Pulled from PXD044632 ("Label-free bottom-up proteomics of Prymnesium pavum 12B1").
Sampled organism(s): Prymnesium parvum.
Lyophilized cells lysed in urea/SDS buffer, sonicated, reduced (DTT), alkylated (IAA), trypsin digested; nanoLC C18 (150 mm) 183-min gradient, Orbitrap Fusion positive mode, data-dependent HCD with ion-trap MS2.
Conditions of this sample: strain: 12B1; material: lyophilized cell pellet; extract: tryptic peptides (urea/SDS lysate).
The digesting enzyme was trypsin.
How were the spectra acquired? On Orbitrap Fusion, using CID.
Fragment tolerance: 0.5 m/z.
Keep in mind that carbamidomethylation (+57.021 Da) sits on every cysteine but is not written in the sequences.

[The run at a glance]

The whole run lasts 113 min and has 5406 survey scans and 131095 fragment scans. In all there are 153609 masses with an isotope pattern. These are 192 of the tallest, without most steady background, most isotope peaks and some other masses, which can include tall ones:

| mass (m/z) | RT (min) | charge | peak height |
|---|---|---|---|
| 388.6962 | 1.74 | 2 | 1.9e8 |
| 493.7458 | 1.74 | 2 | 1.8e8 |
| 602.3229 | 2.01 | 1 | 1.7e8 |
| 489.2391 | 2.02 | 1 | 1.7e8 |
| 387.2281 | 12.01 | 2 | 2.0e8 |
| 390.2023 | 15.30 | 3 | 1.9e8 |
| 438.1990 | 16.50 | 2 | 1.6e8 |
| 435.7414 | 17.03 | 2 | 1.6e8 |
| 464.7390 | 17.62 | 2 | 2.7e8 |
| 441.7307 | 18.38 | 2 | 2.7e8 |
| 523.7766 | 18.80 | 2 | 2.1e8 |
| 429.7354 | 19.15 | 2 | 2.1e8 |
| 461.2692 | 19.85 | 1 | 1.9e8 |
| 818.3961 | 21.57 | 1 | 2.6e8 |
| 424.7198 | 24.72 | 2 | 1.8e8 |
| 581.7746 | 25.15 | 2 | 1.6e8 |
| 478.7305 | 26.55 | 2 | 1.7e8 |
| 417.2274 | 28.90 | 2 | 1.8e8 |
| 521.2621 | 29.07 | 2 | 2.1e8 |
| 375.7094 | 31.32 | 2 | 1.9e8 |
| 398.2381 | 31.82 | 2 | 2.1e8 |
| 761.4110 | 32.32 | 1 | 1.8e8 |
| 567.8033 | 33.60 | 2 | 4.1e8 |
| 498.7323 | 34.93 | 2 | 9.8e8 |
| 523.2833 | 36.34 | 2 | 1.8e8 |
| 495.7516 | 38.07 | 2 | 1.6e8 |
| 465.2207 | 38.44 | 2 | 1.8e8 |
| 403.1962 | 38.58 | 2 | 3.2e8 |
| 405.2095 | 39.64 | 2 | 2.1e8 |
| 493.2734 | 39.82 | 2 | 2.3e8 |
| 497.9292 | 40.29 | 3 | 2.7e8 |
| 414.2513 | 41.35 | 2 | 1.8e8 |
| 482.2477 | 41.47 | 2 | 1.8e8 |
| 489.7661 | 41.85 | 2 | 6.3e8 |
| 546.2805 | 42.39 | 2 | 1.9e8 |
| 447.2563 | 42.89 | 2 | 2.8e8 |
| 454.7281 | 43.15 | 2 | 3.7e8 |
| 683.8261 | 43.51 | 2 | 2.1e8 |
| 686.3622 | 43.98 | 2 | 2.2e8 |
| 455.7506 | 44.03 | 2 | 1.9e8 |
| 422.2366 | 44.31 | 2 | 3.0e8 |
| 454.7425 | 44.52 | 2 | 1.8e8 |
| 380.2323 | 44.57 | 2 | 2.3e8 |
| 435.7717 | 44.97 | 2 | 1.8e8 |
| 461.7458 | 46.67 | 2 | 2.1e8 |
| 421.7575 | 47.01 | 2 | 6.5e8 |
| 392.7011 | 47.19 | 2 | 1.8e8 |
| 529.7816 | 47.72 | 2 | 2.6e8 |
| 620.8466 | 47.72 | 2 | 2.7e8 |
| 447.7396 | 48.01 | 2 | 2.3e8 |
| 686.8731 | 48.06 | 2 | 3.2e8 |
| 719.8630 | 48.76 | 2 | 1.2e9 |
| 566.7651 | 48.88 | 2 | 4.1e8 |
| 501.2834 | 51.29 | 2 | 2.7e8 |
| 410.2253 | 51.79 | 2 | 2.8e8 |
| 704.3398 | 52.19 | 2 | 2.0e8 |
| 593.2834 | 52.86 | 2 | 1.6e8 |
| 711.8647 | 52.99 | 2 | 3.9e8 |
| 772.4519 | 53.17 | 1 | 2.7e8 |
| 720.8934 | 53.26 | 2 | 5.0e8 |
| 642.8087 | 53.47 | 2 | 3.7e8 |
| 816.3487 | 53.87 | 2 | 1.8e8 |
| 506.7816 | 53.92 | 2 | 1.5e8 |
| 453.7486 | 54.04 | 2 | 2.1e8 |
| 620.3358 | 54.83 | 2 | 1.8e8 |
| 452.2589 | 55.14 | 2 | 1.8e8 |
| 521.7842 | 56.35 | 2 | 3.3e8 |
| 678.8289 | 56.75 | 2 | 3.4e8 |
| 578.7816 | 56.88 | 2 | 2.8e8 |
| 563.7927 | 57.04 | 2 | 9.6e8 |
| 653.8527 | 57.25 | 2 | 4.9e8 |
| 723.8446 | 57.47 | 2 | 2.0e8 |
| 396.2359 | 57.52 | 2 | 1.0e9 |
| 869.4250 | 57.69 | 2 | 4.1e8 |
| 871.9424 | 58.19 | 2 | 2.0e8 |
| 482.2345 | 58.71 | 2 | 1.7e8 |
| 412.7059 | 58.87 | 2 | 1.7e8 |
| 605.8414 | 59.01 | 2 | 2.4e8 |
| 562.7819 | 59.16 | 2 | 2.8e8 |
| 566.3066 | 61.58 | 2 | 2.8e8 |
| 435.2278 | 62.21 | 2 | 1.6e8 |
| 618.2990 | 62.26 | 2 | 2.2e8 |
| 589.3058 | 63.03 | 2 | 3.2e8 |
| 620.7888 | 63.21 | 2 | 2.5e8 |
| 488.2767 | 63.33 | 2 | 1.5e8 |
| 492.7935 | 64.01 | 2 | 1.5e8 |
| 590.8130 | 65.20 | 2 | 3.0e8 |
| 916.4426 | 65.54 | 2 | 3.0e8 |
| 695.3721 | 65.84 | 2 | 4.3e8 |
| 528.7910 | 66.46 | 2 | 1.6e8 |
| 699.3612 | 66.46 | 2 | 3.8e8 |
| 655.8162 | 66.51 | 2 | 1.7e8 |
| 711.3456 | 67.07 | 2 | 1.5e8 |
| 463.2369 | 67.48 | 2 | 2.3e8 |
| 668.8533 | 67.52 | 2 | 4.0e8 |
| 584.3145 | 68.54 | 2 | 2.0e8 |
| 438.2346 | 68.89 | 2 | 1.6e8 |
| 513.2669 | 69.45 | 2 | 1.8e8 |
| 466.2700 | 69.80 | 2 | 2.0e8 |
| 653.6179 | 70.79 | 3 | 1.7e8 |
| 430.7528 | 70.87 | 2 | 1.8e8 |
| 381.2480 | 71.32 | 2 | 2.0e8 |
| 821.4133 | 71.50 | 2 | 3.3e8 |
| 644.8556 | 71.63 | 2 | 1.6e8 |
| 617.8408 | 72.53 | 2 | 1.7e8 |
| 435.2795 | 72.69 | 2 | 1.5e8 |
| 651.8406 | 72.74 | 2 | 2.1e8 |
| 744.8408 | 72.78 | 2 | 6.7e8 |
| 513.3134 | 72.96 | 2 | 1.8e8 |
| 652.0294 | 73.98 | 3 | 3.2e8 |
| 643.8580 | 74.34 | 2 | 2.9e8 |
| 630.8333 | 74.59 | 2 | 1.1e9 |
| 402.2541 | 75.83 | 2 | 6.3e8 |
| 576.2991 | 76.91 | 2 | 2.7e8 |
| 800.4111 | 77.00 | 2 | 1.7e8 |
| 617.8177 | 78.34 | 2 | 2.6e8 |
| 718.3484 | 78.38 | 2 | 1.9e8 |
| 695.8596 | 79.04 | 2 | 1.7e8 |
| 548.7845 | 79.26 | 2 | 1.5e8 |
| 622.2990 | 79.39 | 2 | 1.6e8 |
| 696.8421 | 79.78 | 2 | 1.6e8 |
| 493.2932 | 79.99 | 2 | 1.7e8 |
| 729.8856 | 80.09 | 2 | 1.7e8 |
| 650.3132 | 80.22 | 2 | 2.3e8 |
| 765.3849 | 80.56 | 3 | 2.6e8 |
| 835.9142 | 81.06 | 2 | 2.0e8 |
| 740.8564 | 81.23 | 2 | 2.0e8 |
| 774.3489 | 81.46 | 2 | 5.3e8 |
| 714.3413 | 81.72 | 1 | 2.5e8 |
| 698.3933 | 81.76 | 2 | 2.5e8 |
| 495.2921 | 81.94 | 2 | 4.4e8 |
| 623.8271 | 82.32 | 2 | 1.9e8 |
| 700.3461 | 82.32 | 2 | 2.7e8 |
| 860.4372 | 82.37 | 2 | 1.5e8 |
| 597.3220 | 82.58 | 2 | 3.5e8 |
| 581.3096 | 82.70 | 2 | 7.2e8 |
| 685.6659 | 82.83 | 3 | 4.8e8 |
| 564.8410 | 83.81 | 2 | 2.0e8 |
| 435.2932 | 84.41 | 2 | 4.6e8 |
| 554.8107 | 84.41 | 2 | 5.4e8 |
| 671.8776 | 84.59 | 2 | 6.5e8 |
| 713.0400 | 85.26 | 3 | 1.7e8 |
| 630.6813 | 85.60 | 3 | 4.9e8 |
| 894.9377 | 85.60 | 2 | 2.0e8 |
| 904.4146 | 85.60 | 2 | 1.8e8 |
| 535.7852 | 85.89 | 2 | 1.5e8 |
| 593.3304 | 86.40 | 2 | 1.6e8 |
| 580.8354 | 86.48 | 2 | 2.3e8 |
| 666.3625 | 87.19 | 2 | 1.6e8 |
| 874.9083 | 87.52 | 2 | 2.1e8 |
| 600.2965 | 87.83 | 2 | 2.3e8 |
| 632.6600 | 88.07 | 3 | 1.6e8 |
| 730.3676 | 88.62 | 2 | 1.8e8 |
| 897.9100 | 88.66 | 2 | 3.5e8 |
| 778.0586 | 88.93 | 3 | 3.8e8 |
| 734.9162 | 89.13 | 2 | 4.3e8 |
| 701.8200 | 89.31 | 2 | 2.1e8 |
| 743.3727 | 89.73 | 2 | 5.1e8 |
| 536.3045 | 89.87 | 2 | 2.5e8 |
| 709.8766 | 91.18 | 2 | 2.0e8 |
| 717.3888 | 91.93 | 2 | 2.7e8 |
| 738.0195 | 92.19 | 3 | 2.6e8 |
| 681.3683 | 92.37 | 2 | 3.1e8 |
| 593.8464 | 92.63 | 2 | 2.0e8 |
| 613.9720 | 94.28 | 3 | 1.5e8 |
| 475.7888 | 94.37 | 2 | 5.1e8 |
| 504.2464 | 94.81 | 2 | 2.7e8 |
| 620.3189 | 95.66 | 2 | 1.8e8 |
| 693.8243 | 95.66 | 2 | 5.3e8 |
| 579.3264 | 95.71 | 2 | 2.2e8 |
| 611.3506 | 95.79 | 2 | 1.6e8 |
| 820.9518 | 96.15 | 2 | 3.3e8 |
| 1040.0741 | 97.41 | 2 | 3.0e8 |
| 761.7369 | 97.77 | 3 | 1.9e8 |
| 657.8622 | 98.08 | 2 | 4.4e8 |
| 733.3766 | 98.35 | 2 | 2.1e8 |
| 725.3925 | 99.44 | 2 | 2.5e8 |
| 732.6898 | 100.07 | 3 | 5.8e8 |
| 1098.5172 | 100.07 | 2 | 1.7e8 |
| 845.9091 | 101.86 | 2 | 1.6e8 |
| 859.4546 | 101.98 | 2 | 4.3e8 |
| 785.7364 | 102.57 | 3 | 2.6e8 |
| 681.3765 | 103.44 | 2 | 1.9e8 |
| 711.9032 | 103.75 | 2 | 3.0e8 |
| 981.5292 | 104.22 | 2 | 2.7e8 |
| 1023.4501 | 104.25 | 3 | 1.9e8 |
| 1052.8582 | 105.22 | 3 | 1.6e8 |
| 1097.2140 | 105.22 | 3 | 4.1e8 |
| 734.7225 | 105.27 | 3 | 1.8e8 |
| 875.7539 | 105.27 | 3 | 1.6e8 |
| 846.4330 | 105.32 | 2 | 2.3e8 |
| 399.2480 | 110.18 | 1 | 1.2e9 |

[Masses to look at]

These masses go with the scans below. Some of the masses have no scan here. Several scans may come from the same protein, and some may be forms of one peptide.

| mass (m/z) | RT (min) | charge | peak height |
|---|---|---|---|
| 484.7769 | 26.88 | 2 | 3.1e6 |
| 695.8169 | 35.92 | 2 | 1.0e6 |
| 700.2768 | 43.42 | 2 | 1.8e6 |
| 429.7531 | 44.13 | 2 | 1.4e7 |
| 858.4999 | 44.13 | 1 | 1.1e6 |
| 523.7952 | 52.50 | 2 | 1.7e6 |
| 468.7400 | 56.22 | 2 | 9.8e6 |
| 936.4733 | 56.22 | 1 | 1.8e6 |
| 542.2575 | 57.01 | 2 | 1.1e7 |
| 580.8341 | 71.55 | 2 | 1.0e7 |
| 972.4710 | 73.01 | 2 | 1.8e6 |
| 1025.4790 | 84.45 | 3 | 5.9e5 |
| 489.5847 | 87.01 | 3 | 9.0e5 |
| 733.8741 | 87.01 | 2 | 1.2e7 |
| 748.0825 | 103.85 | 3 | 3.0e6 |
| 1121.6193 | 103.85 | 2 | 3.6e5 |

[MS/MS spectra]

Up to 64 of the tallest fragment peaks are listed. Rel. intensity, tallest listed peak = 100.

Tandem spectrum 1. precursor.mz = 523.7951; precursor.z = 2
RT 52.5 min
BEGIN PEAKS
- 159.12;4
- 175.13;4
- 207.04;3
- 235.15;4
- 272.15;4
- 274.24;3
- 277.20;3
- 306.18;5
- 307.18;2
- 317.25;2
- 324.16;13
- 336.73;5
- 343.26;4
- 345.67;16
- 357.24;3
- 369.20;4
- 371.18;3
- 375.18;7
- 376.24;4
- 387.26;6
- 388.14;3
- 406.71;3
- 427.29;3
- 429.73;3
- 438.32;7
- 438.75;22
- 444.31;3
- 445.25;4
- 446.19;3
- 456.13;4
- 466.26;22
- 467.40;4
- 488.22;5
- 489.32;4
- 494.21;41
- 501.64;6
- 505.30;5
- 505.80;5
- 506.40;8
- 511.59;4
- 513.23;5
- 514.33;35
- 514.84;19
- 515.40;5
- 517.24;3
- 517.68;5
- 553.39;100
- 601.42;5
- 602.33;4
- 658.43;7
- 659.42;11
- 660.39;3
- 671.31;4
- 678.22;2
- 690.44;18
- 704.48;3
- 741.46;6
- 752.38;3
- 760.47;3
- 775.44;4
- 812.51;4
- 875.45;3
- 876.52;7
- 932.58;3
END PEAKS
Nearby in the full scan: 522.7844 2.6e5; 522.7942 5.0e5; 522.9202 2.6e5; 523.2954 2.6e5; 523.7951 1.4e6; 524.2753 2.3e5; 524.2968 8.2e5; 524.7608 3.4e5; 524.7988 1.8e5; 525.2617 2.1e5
Potential peptides:
  GIWHPIAPR (99%)
Protein: magnesium chelatase (AB1Y20_016567, A0AB34ICV3)
Fragment annotation: W immonium 159.12, y1 175.13, y2 272.15, y3 343.26, y6 2+ 345.67, b3 357.24, y7 2+ 438.75, a4 466.26, b4 494.21, prec-H2O 2+ 514.33, y5 553.39, y6 690.44, b6 704.48, b7 775.44, y7 876.52

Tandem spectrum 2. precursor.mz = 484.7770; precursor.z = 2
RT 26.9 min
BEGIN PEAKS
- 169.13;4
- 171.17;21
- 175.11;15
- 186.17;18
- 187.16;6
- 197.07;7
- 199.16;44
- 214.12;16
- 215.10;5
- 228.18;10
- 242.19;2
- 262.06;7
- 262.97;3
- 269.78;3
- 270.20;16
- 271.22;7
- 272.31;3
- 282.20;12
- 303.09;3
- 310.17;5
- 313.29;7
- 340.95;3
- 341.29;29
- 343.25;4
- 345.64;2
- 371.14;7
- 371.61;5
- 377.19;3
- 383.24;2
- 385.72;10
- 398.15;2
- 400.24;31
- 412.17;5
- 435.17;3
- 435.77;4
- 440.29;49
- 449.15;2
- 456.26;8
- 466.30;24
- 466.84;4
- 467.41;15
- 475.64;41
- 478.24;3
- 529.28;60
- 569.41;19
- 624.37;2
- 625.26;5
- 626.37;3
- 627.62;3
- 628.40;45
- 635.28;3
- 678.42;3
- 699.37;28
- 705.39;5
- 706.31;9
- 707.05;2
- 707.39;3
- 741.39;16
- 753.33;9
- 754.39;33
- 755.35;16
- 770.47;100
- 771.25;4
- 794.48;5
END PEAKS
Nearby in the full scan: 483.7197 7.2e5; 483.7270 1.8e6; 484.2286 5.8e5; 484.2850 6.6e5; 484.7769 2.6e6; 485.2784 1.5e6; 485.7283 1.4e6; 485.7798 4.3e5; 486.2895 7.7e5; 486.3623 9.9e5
Potential peptides:
  VVAAVEPQR (99%)
Protein: magnesium chelatase (AB1Y20_016567, A0AB34ICV3)
Fragment annotation: a2 171.17, y1 175.11, b2 199.16, a3 242.19, b3 270.20, a4 313.29, b4 341.29, y3-NH3 383.24, y7 2+ 385.72, y3 400.24, b5 440.29, prec-H2O 2+ 475.64, y4 529.28, b6 569.41, y5 628.40, y6 699.37, y7-NH3 753.33, y7 770.47, b8 794.48

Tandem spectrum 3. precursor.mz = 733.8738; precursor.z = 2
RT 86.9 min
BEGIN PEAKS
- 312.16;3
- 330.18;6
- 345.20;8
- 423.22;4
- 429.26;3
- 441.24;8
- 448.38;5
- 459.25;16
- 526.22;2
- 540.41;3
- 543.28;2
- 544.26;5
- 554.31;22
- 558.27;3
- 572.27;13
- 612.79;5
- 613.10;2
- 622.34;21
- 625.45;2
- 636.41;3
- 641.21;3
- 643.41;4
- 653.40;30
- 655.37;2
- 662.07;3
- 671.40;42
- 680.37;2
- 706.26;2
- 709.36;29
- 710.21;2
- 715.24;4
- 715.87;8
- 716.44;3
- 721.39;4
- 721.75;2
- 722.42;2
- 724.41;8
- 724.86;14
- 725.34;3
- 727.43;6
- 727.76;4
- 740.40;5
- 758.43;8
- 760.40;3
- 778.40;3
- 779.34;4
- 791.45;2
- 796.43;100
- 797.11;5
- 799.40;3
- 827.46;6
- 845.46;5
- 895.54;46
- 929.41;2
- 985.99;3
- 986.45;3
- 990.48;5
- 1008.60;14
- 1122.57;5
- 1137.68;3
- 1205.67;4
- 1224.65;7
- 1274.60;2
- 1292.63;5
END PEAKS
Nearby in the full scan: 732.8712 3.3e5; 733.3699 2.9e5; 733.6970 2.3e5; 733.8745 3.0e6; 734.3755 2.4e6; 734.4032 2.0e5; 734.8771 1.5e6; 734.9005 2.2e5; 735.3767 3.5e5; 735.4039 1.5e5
Potential peptides:
  ELSELVSSYNGLR (99%)
Protein: magnesium chelatase (AB1Y20_016567, A0AB34ICV3)
Fragment annotation: b3-H2O 312.16, b3 330.18, y3 345.20, b4-H2O or y4-H2O 441.24, y8 2+ 448.38, b4 or y4 459.25, a5 544.26, b5-H2O 554.31, b5 572.27, y5 622.34, a6 643.41, b6-H2O 653.40, b6 671.40, y6 709.36, y6 isotope 710.21, prec-H2O 2+ 724.86, b7-H2O 740.40, b7 758.43, y7-H2O 778.40, y7-NH3 779.34, y7 796.43, b8-H2O 827.46, b8 845.46, y8 895.54, y9 1008.60, b10 1122.57, y10 1137.68, y11 1224.65, b12-H2O 1274.60, b12 1292.63

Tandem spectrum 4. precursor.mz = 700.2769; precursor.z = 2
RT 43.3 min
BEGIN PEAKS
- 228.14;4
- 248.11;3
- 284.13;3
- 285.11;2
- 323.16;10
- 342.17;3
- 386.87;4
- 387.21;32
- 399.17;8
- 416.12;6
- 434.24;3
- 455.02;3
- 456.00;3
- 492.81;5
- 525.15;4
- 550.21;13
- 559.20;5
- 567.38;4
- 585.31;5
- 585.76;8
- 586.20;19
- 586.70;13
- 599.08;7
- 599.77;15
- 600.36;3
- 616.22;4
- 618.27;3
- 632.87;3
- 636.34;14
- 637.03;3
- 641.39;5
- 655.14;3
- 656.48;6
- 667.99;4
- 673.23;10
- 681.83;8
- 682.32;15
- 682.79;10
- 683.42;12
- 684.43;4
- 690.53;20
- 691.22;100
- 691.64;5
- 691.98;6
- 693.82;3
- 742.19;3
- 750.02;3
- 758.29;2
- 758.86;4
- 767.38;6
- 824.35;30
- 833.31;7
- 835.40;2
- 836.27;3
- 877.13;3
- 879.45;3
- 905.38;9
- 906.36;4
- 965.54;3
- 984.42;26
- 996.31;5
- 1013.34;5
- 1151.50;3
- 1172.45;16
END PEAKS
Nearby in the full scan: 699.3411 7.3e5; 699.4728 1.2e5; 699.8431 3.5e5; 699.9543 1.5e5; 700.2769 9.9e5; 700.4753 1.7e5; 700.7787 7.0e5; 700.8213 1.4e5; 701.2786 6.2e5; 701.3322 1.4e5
Potential peptides:
  QVGMCGGCYPDR (99%)
Protein: magnesium chelatase (AB1Y20_016567, A0AB34ICV3)
Fragment annotation: b2 228.14, y3 387.21, b4-NH3 399.17, b4 416.12, y8 2+ 492.81, y4 550.21, b5-NH3 559.20, y10 2+ 586.70, b6-NH3 616.22, y11 2+ 636.34, b7-NH3 673.23, prec-H2O 2+ 691.22, y6 767.38, y7 824.35, b8-NH3 833.31, y8 984.42, b9-NH3 996.31, b9 1013.34, y10 1172.45

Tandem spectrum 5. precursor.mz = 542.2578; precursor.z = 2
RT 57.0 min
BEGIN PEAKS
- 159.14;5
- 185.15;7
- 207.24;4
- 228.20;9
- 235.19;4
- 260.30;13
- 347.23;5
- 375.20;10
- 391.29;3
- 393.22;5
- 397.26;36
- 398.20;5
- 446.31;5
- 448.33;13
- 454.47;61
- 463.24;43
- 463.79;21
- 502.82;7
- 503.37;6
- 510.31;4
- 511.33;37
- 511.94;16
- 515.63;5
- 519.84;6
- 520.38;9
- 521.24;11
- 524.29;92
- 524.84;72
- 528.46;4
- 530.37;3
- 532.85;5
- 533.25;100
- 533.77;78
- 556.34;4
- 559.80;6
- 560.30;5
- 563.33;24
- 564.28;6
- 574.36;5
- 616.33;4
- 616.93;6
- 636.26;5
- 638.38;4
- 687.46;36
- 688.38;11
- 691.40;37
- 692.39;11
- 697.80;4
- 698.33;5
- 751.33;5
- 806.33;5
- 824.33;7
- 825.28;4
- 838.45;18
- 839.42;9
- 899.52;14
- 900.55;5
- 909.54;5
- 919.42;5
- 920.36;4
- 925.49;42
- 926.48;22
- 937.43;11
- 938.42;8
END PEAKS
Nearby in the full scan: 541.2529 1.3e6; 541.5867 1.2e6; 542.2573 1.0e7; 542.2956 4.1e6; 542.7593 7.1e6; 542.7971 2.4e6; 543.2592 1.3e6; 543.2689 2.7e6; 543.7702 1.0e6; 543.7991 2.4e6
Potential peptides:
  GTSFQDGMLK (99%)
Protein: magnesium chelatase (AB1Y20_016567, A0AB34ICV3)
Fragment annotation: b2 159.14, b3-H2O 228.20, y2 260.30, b4-H2O 375.20, y3 391.29, b4 393.22, y4 448.33, y8 2+ 463.24, b5 521.24, prec-H2O 2+ 533.25, y5 563.33, y5 isotope 564.28, b6 636.26, y6 691.40, y6 isotope 692.39, b8-H2O 806.33, b8 824.33, b8 isotope 825.28, y7 838.45, y7 isotope 839.42, b9-H2O 919.42, y8 925.49, y8 isotope 926.48, b9 937.43, b9 isotope 938.42

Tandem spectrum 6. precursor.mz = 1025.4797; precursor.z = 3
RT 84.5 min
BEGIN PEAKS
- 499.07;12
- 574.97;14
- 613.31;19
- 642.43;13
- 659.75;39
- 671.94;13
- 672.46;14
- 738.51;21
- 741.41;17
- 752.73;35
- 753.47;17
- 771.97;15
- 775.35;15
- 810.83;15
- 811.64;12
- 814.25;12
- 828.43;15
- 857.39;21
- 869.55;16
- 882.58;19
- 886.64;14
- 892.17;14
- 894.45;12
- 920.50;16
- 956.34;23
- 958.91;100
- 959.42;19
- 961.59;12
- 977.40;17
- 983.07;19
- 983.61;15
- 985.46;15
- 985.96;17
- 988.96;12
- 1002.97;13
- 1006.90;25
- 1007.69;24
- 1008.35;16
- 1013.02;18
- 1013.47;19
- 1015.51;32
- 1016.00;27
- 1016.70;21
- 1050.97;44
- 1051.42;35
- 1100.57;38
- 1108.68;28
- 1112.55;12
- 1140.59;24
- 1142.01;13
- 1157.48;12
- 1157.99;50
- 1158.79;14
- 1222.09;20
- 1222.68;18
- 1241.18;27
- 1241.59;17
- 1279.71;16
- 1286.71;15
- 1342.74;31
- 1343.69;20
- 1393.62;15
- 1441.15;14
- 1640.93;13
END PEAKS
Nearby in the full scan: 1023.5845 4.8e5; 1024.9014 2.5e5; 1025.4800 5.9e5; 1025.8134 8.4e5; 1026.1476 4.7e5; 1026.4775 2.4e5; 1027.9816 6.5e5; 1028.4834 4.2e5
Potential peptides:
  QCNLDKDVALPAEDADTAELTLDERDR with an M+1 precursor (99%)
Protein: magnesium chelatase (AB1Y20_016567, A0AB34ICV3)
Fragment annotation: b5-H2O 613.31, y11 2+ 659.75, b6-H2O 741.41, y13 2+ 752.73, y14 2+ 810.83, b7-NH3 857.39, b16-H2O 2+ 869.55, y17 2+ 958.91, y18 2+ 1015.51, y19 2+ 1050.97, y20 2+ 1100.57, b10-NH3 1140.59, b10 1157.48, y21 2+ 1157.99, y22 2+ 1222.09, b23-H2O 2+ 1241.18, y23 2+ 1279.71, y25 2+ 1393.62, b26-H2O 2+ 1441.15, b15 1640.93

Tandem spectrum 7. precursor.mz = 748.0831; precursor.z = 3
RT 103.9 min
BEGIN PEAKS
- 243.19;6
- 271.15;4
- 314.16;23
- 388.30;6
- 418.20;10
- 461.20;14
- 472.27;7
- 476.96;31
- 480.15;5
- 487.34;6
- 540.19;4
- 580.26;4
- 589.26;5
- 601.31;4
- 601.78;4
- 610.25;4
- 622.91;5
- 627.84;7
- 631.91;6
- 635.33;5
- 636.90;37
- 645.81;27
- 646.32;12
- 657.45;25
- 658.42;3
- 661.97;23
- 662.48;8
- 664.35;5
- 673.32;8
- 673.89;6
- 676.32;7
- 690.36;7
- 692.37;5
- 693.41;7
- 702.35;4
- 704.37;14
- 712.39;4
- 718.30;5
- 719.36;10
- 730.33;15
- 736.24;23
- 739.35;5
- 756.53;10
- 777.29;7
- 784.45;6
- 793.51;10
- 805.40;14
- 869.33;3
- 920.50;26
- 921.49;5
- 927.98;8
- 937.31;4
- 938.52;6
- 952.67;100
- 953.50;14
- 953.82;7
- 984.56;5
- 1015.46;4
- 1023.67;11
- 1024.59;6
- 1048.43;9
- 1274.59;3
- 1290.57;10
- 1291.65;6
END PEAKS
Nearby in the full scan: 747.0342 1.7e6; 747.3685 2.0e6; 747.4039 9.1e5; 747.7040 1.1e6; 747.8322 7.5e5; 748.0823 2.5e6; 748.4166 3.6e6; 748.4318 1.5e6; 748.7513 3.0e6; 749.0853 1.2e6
Potential peptides:
  EHAPSLGIDPTTAPVVGLVLQK (99%)
Protein: magnesium chelatase (AB1Y20_016567, A0AB34ICV3)
Fragment annotation: y3 388.30, b4-NH3 418.20, b9 2+ 461.20, y9 2+ 476.96, y4 487.34, b12-H2O 2+ 601.31, b12 2+ 610.25, b6 635.33, b13-H2O 2+ 636.90, b13 2+ 645.81, y6 657.45, y6 isotope 658.42, y13 2+ 661.97, a7 664.35, b7 692.37, y14 2+ 719.36, y7 756.53, b16-H2O 2+ 784.45, b16 2+ 793.51, b8 805.40, b9 920.50, b9 isotope 921.49, b19 2+ 927.98, y9 952.67, y9 isotope 953.50, b20 2+ 984.56, y10 1023.67, y10 isotope 1024.59, b13 1290.57, b13 isotope 1291.65

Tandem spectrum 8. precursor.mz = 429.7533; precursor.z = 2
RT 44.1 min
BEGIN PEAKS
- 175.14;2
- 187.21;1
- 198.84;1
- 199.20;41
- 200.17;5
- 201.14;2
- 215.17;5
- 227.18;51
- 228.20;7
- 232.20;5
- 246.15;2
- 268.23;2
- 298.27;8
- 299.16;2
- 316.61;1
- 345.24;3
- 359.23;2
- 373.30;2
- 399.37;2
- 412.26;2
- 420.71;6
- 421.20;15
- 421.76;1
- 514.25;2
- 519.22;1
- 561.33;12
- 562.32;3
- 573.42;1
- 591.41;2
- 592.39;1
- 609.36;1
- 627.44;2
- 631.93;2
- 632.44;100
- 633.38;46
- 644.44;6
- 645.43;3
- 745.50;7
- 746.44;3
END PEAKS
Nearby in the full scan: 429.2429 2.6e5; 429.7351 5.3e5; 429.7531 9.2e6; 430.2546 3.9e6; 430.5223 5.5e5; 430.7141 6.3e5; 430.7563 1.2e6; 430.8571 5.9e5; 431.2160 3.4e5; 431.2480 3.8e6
Potential peptides:
  ILAESIGR (85%)
Protein: magnesium chelatase (AB1Y20_016567, A0AB34ICV3)
Fragment annotation: y1 175.14, a2 199.20, y2-NH3 215.17, b2 227.18, y2 232.20, b3 298.27, y3 345.24, a4 399.37, prec-H2O 2+ 420.71, b5 514.25, y5 561.33, y5 isotope 562.32, b6 627.44, y6 632.44, y6 isotope 633.38, y7 745.50, y7 isotope 746.44

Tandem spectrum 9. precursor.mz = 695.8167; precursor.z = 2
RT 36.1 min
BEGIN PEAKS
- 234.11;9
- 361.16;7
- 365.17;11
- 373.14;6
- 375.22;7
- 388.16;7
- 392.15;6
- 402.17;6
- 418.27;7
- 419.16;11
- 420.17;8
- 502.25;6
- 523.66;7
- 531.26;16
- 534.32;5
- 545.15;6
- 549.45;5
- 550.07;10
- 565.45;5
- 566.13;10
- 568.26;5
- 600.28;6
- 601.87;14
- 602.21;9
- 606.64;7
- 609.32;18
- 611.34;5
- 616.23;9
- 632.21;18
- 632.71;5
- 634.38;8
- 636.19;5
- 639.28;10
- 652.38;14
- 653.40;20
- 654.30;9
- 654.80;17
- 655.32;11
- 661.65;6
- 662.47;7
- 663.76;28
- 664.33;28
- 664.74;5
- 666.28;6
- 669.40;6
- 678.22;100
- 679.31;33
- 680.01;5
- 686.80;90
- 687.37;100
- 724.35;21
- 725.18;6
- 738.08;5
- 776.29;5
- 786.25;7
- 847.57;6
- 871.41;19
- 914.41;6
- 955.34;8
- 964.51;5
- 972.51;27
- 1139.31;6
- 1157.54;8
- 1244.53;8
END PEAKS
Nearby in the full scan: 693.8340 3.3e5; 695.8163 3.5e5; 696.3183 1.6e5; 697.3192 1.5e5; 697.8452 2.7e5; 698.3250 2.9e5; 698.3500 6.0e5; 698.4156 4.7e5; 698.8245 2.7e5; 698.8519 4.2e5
Potential peptides:
  IGTFTM[+15.9949]ASM[+15.9949]GQSK (99%)
Protein: magnesium chelatase (AB1Y20_016567, A0AB34ICV3)
Fragment annotation: y2 234.11, y4 or b4 419.16, b5-H2O 502.25, y5 566.13, y11-H2O 2+ 601.87, y6-NH3 636.19, y12 2+ or a6 639.28, y6 653.40, y6 isotope 654.30, prec-H2O 2+ 686.80, y7 724.35, y7 isotope 725.18, y8 871.41, y9 or b9 972.51, b11 1157.54, b12 1244.53

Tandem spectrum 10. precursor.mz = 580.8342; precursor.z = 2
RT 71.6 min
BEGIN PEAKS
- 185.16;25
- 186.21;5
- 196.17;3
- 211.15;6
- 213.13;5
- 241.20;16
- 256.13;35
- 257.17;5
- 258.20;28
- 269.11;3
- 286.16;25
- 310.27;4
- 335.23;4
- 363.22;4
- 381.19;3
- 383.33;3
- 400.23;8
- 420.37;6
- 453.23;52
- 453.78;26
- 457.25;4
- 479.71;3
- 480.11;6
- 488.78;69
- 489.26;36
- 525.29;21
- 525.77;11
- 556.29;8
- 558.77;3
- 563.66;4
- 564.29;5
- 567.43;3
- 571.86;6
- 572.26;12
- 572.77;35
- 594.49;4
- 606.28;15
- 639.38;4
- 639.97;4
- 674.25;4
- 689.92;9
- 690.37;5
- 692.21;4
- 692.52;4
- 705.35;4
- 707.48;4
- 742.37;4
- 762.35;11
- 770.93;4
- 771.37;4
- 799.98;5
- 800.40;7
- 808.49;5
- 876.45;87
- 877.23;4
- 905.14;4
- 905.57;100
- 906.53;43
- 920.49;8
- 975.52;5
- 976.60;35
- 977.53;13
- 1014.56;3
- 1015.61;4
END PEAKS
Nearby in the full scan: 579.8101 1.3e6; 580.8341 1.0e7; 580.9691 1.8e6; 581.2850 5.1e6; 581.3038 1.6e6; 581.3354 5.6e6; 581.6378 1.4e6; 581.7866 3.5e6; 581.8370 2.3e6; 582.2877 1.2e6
Potential peptides:
  LAAPTLNVAYK (99%)
Protein: magnesium chelatase (AB1Y20_016567, A0AB34ICV3)
Fragment annotation: b2 185.16, b3 256.13, y2 310.27, b4-H2O 335.23, y3-H2O 363.22, y3 381.19, y8 2+ 453.23, y9 2+ 488.78, b6 567.43, prec-H2O 2+ 571.86, prec-NH3 2+ 572.77, y5 594.49, y6-NH3 690.37, y6 707.48, b8-H2O 762.35, y7 808.49, y8 905.57, y8 isotope 906.53, y9 976.60, y9 isotope 977.53, b10 1014.56

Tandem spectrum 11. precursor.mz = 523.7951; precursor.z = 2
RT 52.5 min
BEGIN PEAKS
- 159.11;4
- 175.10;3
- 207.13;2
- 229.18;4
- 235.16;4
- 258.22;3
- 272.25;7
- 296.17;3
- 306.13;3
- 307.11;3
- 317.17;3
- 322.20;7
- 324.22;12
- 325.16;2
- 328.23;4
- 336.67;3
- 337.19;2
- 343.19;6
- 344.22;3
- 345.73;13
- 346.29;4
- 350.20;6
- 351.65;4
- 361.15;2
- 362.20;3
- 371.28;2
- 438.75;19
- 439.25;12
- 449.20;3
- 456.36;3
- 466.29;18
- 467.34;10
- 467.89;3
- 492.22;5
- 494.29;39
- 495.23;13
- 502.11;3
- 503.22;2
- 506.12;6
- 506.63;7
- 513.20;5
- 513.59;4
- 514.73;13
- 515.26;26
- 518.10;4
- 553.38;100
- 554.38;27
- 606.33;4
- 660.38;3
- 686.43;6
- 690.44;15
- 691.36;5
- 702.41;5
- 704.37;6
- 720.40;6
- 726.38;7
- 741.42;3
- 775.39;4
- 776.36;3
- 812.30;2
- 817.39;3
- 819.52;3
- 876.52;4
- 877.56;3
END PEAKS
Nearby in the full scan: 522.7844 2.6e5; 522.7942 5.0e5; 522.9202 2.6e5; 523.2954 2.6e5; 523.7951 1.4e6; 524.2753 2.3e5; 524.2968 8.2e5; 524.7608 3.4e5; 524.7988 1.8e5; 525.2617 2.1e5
The same precursor as scan 1 and at about the same time. Recurring here: scan 1's y1, y2, y3, y5, y6, y6 2+, y7 and y7 2+.
Potential peptides:
  GIWHPIAPR (99%)
Protein: magnesium chelatase (AB1Y20_016567, A0AB34ICV3)
Fragment annotation: W immonium 159.11, y1 175.10, y2 272.25, y3 343.19, y6 2+ 345.73, y7 2+ 438.75, y4 456.36, a4 466.29, b4 494.29, b4 isotope 495.23, prec-H2O 2+ 514.73, y5 553.38, y5 isotope 554.38, b6-H2O 686.43, y6 690.44, y6 isotope 691.36, b6 704.37, b7 775.39, b7 isotope 776.36, y7 876.52

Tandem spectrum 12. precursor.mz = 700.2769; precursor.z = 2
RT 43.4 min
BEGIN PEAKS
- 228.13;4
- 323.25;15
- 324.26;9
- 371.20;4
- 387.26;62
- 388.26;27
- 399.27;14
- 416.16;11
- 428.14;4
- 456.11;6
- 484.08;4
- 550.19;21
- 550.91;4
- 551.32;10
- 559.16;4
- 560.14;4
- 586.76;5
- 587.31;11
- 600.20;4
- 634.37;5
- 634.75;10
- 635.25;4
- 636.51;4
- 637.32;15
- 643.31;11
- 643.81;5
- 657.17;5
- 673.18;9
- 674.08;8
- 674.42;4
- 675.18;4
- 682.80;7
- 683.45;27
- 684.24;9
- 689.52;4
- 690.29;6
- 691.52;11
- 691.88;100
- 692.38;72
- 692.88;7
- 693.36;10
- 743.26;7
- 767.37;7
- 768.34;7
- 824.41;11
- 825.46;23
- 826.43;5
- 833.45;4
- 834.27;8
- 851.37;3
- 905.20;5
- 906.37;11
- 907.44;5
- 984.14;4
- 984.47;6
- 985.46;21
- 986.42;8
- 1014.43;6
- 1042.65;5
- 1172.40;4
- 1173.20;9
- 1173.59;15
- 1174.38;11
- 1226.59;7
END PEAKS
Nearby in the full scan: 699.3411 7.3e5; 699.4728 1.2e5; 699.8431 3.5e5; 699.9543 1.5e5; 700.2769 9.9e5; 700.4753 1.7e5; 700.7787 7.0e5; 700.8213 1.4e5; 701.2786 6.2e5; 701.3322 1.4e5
The same precursor as scan 4 and at about the same time. Shared peaks include that scan's y3, y4, y6, y7, y8, y10, y10 2+ and y11 2+.
Potential peptides:
  QVGMCGGCYPDR (99%)
Protein: magnesium chelatase (AB1Y20_016567, A0AB34ICV3)
Fragment annotation: b2 228.13, y3 387.26, b4-NH3 399.27, b4 416.16, y4 550.19, b5-NH3 559.16, y10 2+ 586.76, y11 2+ 636.51, b7-NH3 673.18, b7 690.29, prec-H2O 2+ 691.52, y6 767.37, y7 824.41, y8 984.47, a9 985.46, y10 1172.40

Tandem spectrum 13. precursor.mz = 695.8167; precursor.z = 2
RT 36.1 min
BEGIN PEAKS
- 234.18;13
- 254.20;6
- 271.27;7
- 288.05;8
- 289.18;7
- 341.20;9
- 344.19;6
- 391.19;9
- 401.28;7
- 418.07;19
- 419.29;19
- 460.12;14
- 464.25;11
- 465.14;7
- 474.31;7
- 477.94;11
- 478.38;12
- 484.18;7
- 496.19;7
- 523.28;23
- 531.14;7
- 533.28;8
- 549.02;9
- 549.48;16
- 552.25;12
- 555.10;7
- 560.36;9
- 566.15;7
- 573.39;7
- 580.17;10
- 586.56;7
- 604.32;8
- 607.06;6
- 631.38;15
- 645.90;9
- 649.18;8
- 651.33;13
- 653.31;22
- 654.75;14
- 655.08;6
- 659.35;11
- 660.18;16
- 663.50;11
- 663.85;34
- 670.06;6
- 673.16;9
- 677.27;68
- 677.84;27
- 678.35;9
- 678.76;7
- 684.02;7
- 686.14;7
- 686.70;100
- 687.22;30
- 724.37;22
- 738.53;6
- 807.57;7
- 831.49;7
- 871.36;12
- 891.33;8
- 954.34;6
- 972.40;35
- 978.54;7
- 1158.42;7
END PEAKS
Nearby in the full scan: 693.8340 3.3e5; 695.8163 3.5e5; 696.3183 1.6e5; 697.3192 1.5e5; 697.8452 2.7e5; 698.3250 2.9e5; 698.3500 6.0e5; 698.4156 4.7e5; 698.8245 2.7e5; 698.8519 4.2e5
Same precursor as scan 9 and at about the same time. Recurring here: scan 9's y2, y5, y6, y7 and y8.
Potential peptides:
  IGTFTM[+15.9949]ASM[+15.9949]GQSK (99%)
Protein: magnesium chelatase (AB1Y20_016567, A0AB34ICV3)
Fragment annotation: y2 234.18, b3-H2O 254.20, y3-H2O 344.19, a4 391.19, y4 or b4 419.29, y10 2+ 560.36, y5 566.15, y6 653.31, prec-H2O 2+ 686.70, y7 724.37, y8 871.36, y9 972.40

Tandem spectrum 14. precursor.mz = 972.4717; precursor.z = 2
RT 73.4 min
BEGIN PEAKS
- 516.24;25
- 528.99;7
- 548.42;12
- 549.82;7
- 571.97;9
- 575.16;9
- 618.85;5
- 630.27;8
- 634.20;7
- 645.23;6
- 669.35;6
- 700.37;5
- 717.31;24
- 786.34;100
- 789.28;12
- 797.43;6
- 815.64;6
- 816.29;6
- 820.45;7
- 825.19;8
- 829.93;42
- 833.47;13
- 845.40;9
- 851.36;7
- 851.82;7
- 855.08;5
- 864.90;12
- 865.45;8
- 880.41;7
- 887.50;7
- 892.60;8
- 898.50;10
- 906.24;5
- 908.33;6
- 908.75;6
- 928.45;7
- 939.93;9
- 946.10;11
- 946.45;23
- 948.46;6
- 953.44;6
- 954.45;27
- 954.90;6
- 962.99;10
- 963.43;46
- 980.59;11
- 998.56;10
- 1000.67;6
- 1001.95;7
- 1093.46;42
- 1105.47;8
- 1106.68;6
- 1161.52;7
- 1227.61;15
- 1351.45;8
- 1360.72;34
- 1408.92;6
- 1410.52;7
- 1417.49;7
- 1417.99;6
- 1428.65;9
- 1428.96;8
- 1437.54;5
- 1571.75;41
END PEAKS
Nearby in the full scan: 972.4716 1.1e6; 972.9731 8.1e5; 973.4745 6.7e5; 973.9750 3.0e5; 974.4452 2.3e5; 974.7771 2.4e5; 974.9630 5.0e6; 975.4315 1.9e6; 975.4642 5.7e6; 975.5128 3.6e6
Potential peptides:
  IATSPGGPGLFTQSNPEDR (99%)
Protein: magnesium chelatase (AB1Y20_016567, A0AB34ICV3)
Fragment annotation: y4 516.24, y5 630.27, y6 717.31, y15 2+ 786.34, y16 2+ 829.93, b10-H2O 833.47, y7 845.40, b10 851.36, y17 2+ 880.41, y8-H2O 928.45, y8 946.45, prec-H2O 2+ 963.43, b11-H2O 980.59, b11 998.56, y9 1093.46, b13 1227.61, y12 1360.72, b15 1428.65, y15 1571.75

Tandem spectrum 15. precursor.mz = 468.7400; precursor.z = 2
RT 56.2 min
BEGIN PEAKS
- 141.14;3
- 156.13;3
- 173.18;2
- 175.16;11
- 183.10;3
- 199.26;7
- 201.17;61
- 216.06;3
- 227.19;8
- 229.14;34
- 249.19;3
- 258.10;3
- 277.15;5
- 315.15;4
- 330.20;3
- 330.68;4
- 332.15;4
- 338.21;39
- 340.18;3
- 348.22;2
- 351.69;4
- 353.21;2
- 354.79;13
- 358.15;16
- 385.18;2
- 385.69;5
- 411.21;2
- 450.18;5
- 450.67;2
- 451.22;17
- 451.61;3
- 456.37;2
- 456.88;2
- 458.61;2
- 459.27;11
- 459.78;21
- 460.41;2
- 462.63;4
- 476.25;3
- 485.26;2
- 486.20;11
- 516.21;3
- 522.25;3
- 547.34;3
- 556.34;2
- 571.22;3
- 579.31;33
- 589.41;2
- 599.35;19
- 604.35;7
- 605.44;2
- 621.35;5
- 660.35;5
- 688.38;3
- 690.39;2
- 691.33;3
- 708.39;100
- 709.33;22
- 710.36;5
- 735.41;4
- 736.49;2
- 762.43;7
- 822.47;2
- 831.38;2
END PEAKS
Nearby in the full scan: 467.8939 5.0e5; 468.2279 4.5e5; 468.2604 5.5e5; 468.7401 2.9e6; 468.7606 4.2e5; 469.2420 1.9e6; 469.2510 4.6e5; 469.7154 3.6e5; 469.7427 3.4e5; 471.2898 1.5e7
Potential peptides:
  DIEQIYR (99%)
Protein: magnesium chelatase (AB1Y20_016567, A0AB34ICV3)
Fragment annotation: y1 175.16, a2 201.17, b2 229.14, a3 330.20, y2 338.21, b3-H2O 340.18, y5 2+ 354.79, b3 358.15, y6 2+ 411.21, y3 451.22, prec-H2O 2+ 459.78, b4 486.20, y4 579.31, b5 599.35, y5-H2O 690.39, y5-NH3 691.33, y5 708.39, y5 isotope 709.33, b6 762.43

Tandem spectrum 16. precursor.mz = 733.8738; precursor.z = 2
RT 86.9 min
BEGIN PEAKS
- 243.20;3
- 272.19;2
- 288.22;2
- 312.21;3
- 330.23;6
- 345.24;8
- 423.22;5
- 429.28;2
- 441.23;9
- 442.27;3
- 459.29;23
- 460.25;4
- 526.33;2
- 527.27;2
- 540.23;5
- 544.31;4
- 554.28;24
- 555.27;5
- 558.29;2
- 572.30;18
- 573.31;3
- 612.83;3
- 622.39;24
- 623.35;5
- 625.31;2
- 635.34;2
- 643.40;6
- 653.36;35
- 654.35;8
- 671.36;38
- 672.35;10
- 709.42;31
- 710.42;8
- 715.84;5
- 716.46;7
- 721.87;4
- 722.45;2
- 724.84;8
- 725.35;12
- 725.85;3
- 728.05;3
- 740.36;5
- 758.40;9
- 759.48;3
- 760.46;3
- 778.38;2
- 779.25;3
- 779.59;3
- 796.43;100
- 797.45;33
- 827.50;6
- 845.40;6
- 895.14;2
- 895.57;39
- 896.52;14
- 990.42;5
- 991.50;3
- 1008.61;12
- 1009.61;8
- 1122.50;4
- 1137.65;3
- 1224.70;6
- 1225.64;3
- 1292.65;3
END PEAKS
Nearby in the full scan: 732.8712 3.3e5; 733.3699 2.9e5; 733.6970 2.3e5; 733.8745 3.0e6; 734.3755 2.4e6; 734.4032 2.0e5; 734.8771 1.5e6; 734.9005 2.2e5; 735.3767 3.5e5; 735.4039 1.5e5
The same precursor as scan 3 and at about the same time. Recurring here: scan 3's y3, y5, y6, y7, y8, y9, y10 and y11.
Potential peptides:
  ELSELVSSYNGLR (99%)
Protein: magnesium chelatase (AB1Y20_016567, A0AB34ICV3)
Fragment annotation: b2 243.20, y2 288.22, b3-H2O 312.21, b3 330.23, y3 345.24, b4-H2O 441.23, b4 or y4 459.29, a5 544.31, b5-H2O 554.28, b5 572.30, b5 isotope 573.31, y11 2+ 612.83, y5 622.39, y5 isotope 623.35, a6 643.40, b6-H2O 653.36, b6-H2O isotope 654.35, b6 671.36, b6 isotope 672.35, y6 709.42, y6 isotope 710.42, prec-H2O 2+ 724.84, b7-H2O 740.36, b7 758.40, b7 isotope 759.48, y7-H2O 778.38, y7 796.43, y7 isotope 797.45, b8-H2O 827.50, b8 845.40, y8 895.57, y8 isotope 896.52, y9 1008.61, y9 isotope 1009.61, b10 1122.50, y10 1137.65, y11 1224.70, y11 isotope 1225.64, b12 1292.65

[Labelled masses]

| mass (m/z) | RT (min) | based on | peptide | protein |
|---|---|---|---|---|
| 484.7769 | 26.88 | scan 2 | VVAAVEPQR | magnesium chelatase (A0AB34ICV3) |
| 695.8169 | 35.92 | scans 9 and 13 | IGTFTM[+15.9949]ASM[+15.9949]GQSK | magnesium chelatase (A0AB34ICV3) |
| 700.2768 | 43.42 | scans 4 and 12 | QVGMCGGCYPDR | magnesium chelatase (A0AB34ICV3) |
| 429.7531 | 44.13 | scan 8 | ILAESIGR | magnesium chelatase (A0AB34ICV3) |
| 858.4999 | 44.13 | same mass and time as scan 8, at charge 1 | ILAESIGR | magnesium chelatase (A0AB34ICV3) |
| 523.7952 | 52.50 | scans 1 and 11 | GIWHPIAPR | magnesium chelatase (A0AB34ICV3) |
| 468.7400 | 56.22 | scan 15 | DIEQIYR | magnesium chelatase (A0AB34ICV3) |
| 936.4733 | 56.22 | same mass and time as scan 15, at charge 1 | DIEQIYR | magnesium chelatase (A0AB34ICV3) |
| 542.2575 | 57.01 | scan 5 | GTSFQDGMLK | magnesium chelatase (A0AB34ICV3) |
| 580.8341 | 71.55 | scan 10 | LAAPTLNVAYK | magnesium chelatase (A0AB34ICV3) |
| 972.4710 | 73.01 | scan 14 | IATSPGGPGLFTQSNPEDR | magnesium chelatase (A0AB34ICV3) |
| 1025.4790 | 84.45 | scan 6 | QCNLDKDVALPAEDADTAELTLDERDR with an M+1 precursor | magnesium chelatase (A0AB34ICV3) |
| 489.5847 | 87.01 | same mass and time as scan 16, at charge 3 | ELSELVSSYNGLR | magnesium chelatase (A0AB34ICV3) |
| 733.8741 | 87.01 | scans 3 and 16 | ELSELVSSYNGLR | magnesium chelatase (A0AB34ICV3) |
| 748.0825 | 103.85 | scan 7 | EHAPSLGIDPTTAPVVGLVLQK | magnesium chelatase (A0AB34ICV3) |
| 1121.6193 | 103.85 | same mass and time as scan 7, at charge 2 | EHAPSLGIDPTTAPVVGLVLQK | magnesium chelatase (A0AB34ICV3) |

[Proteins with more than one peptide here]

- Scans 1, 2, 3, 4, 5, 6, 7, 8, 9, 10, 11, 12, 13, 14, 15 and 16: 12 peptides of magnesium chelatase (AB1Y20_016567, A0AB34ICV3). These scans cover residues 60-78, 165-173, 194-206, 220-229, 303-311, 326-347, 581-591, 696-707, 756-768, 786-812 and 868-882 of its 1401 residues.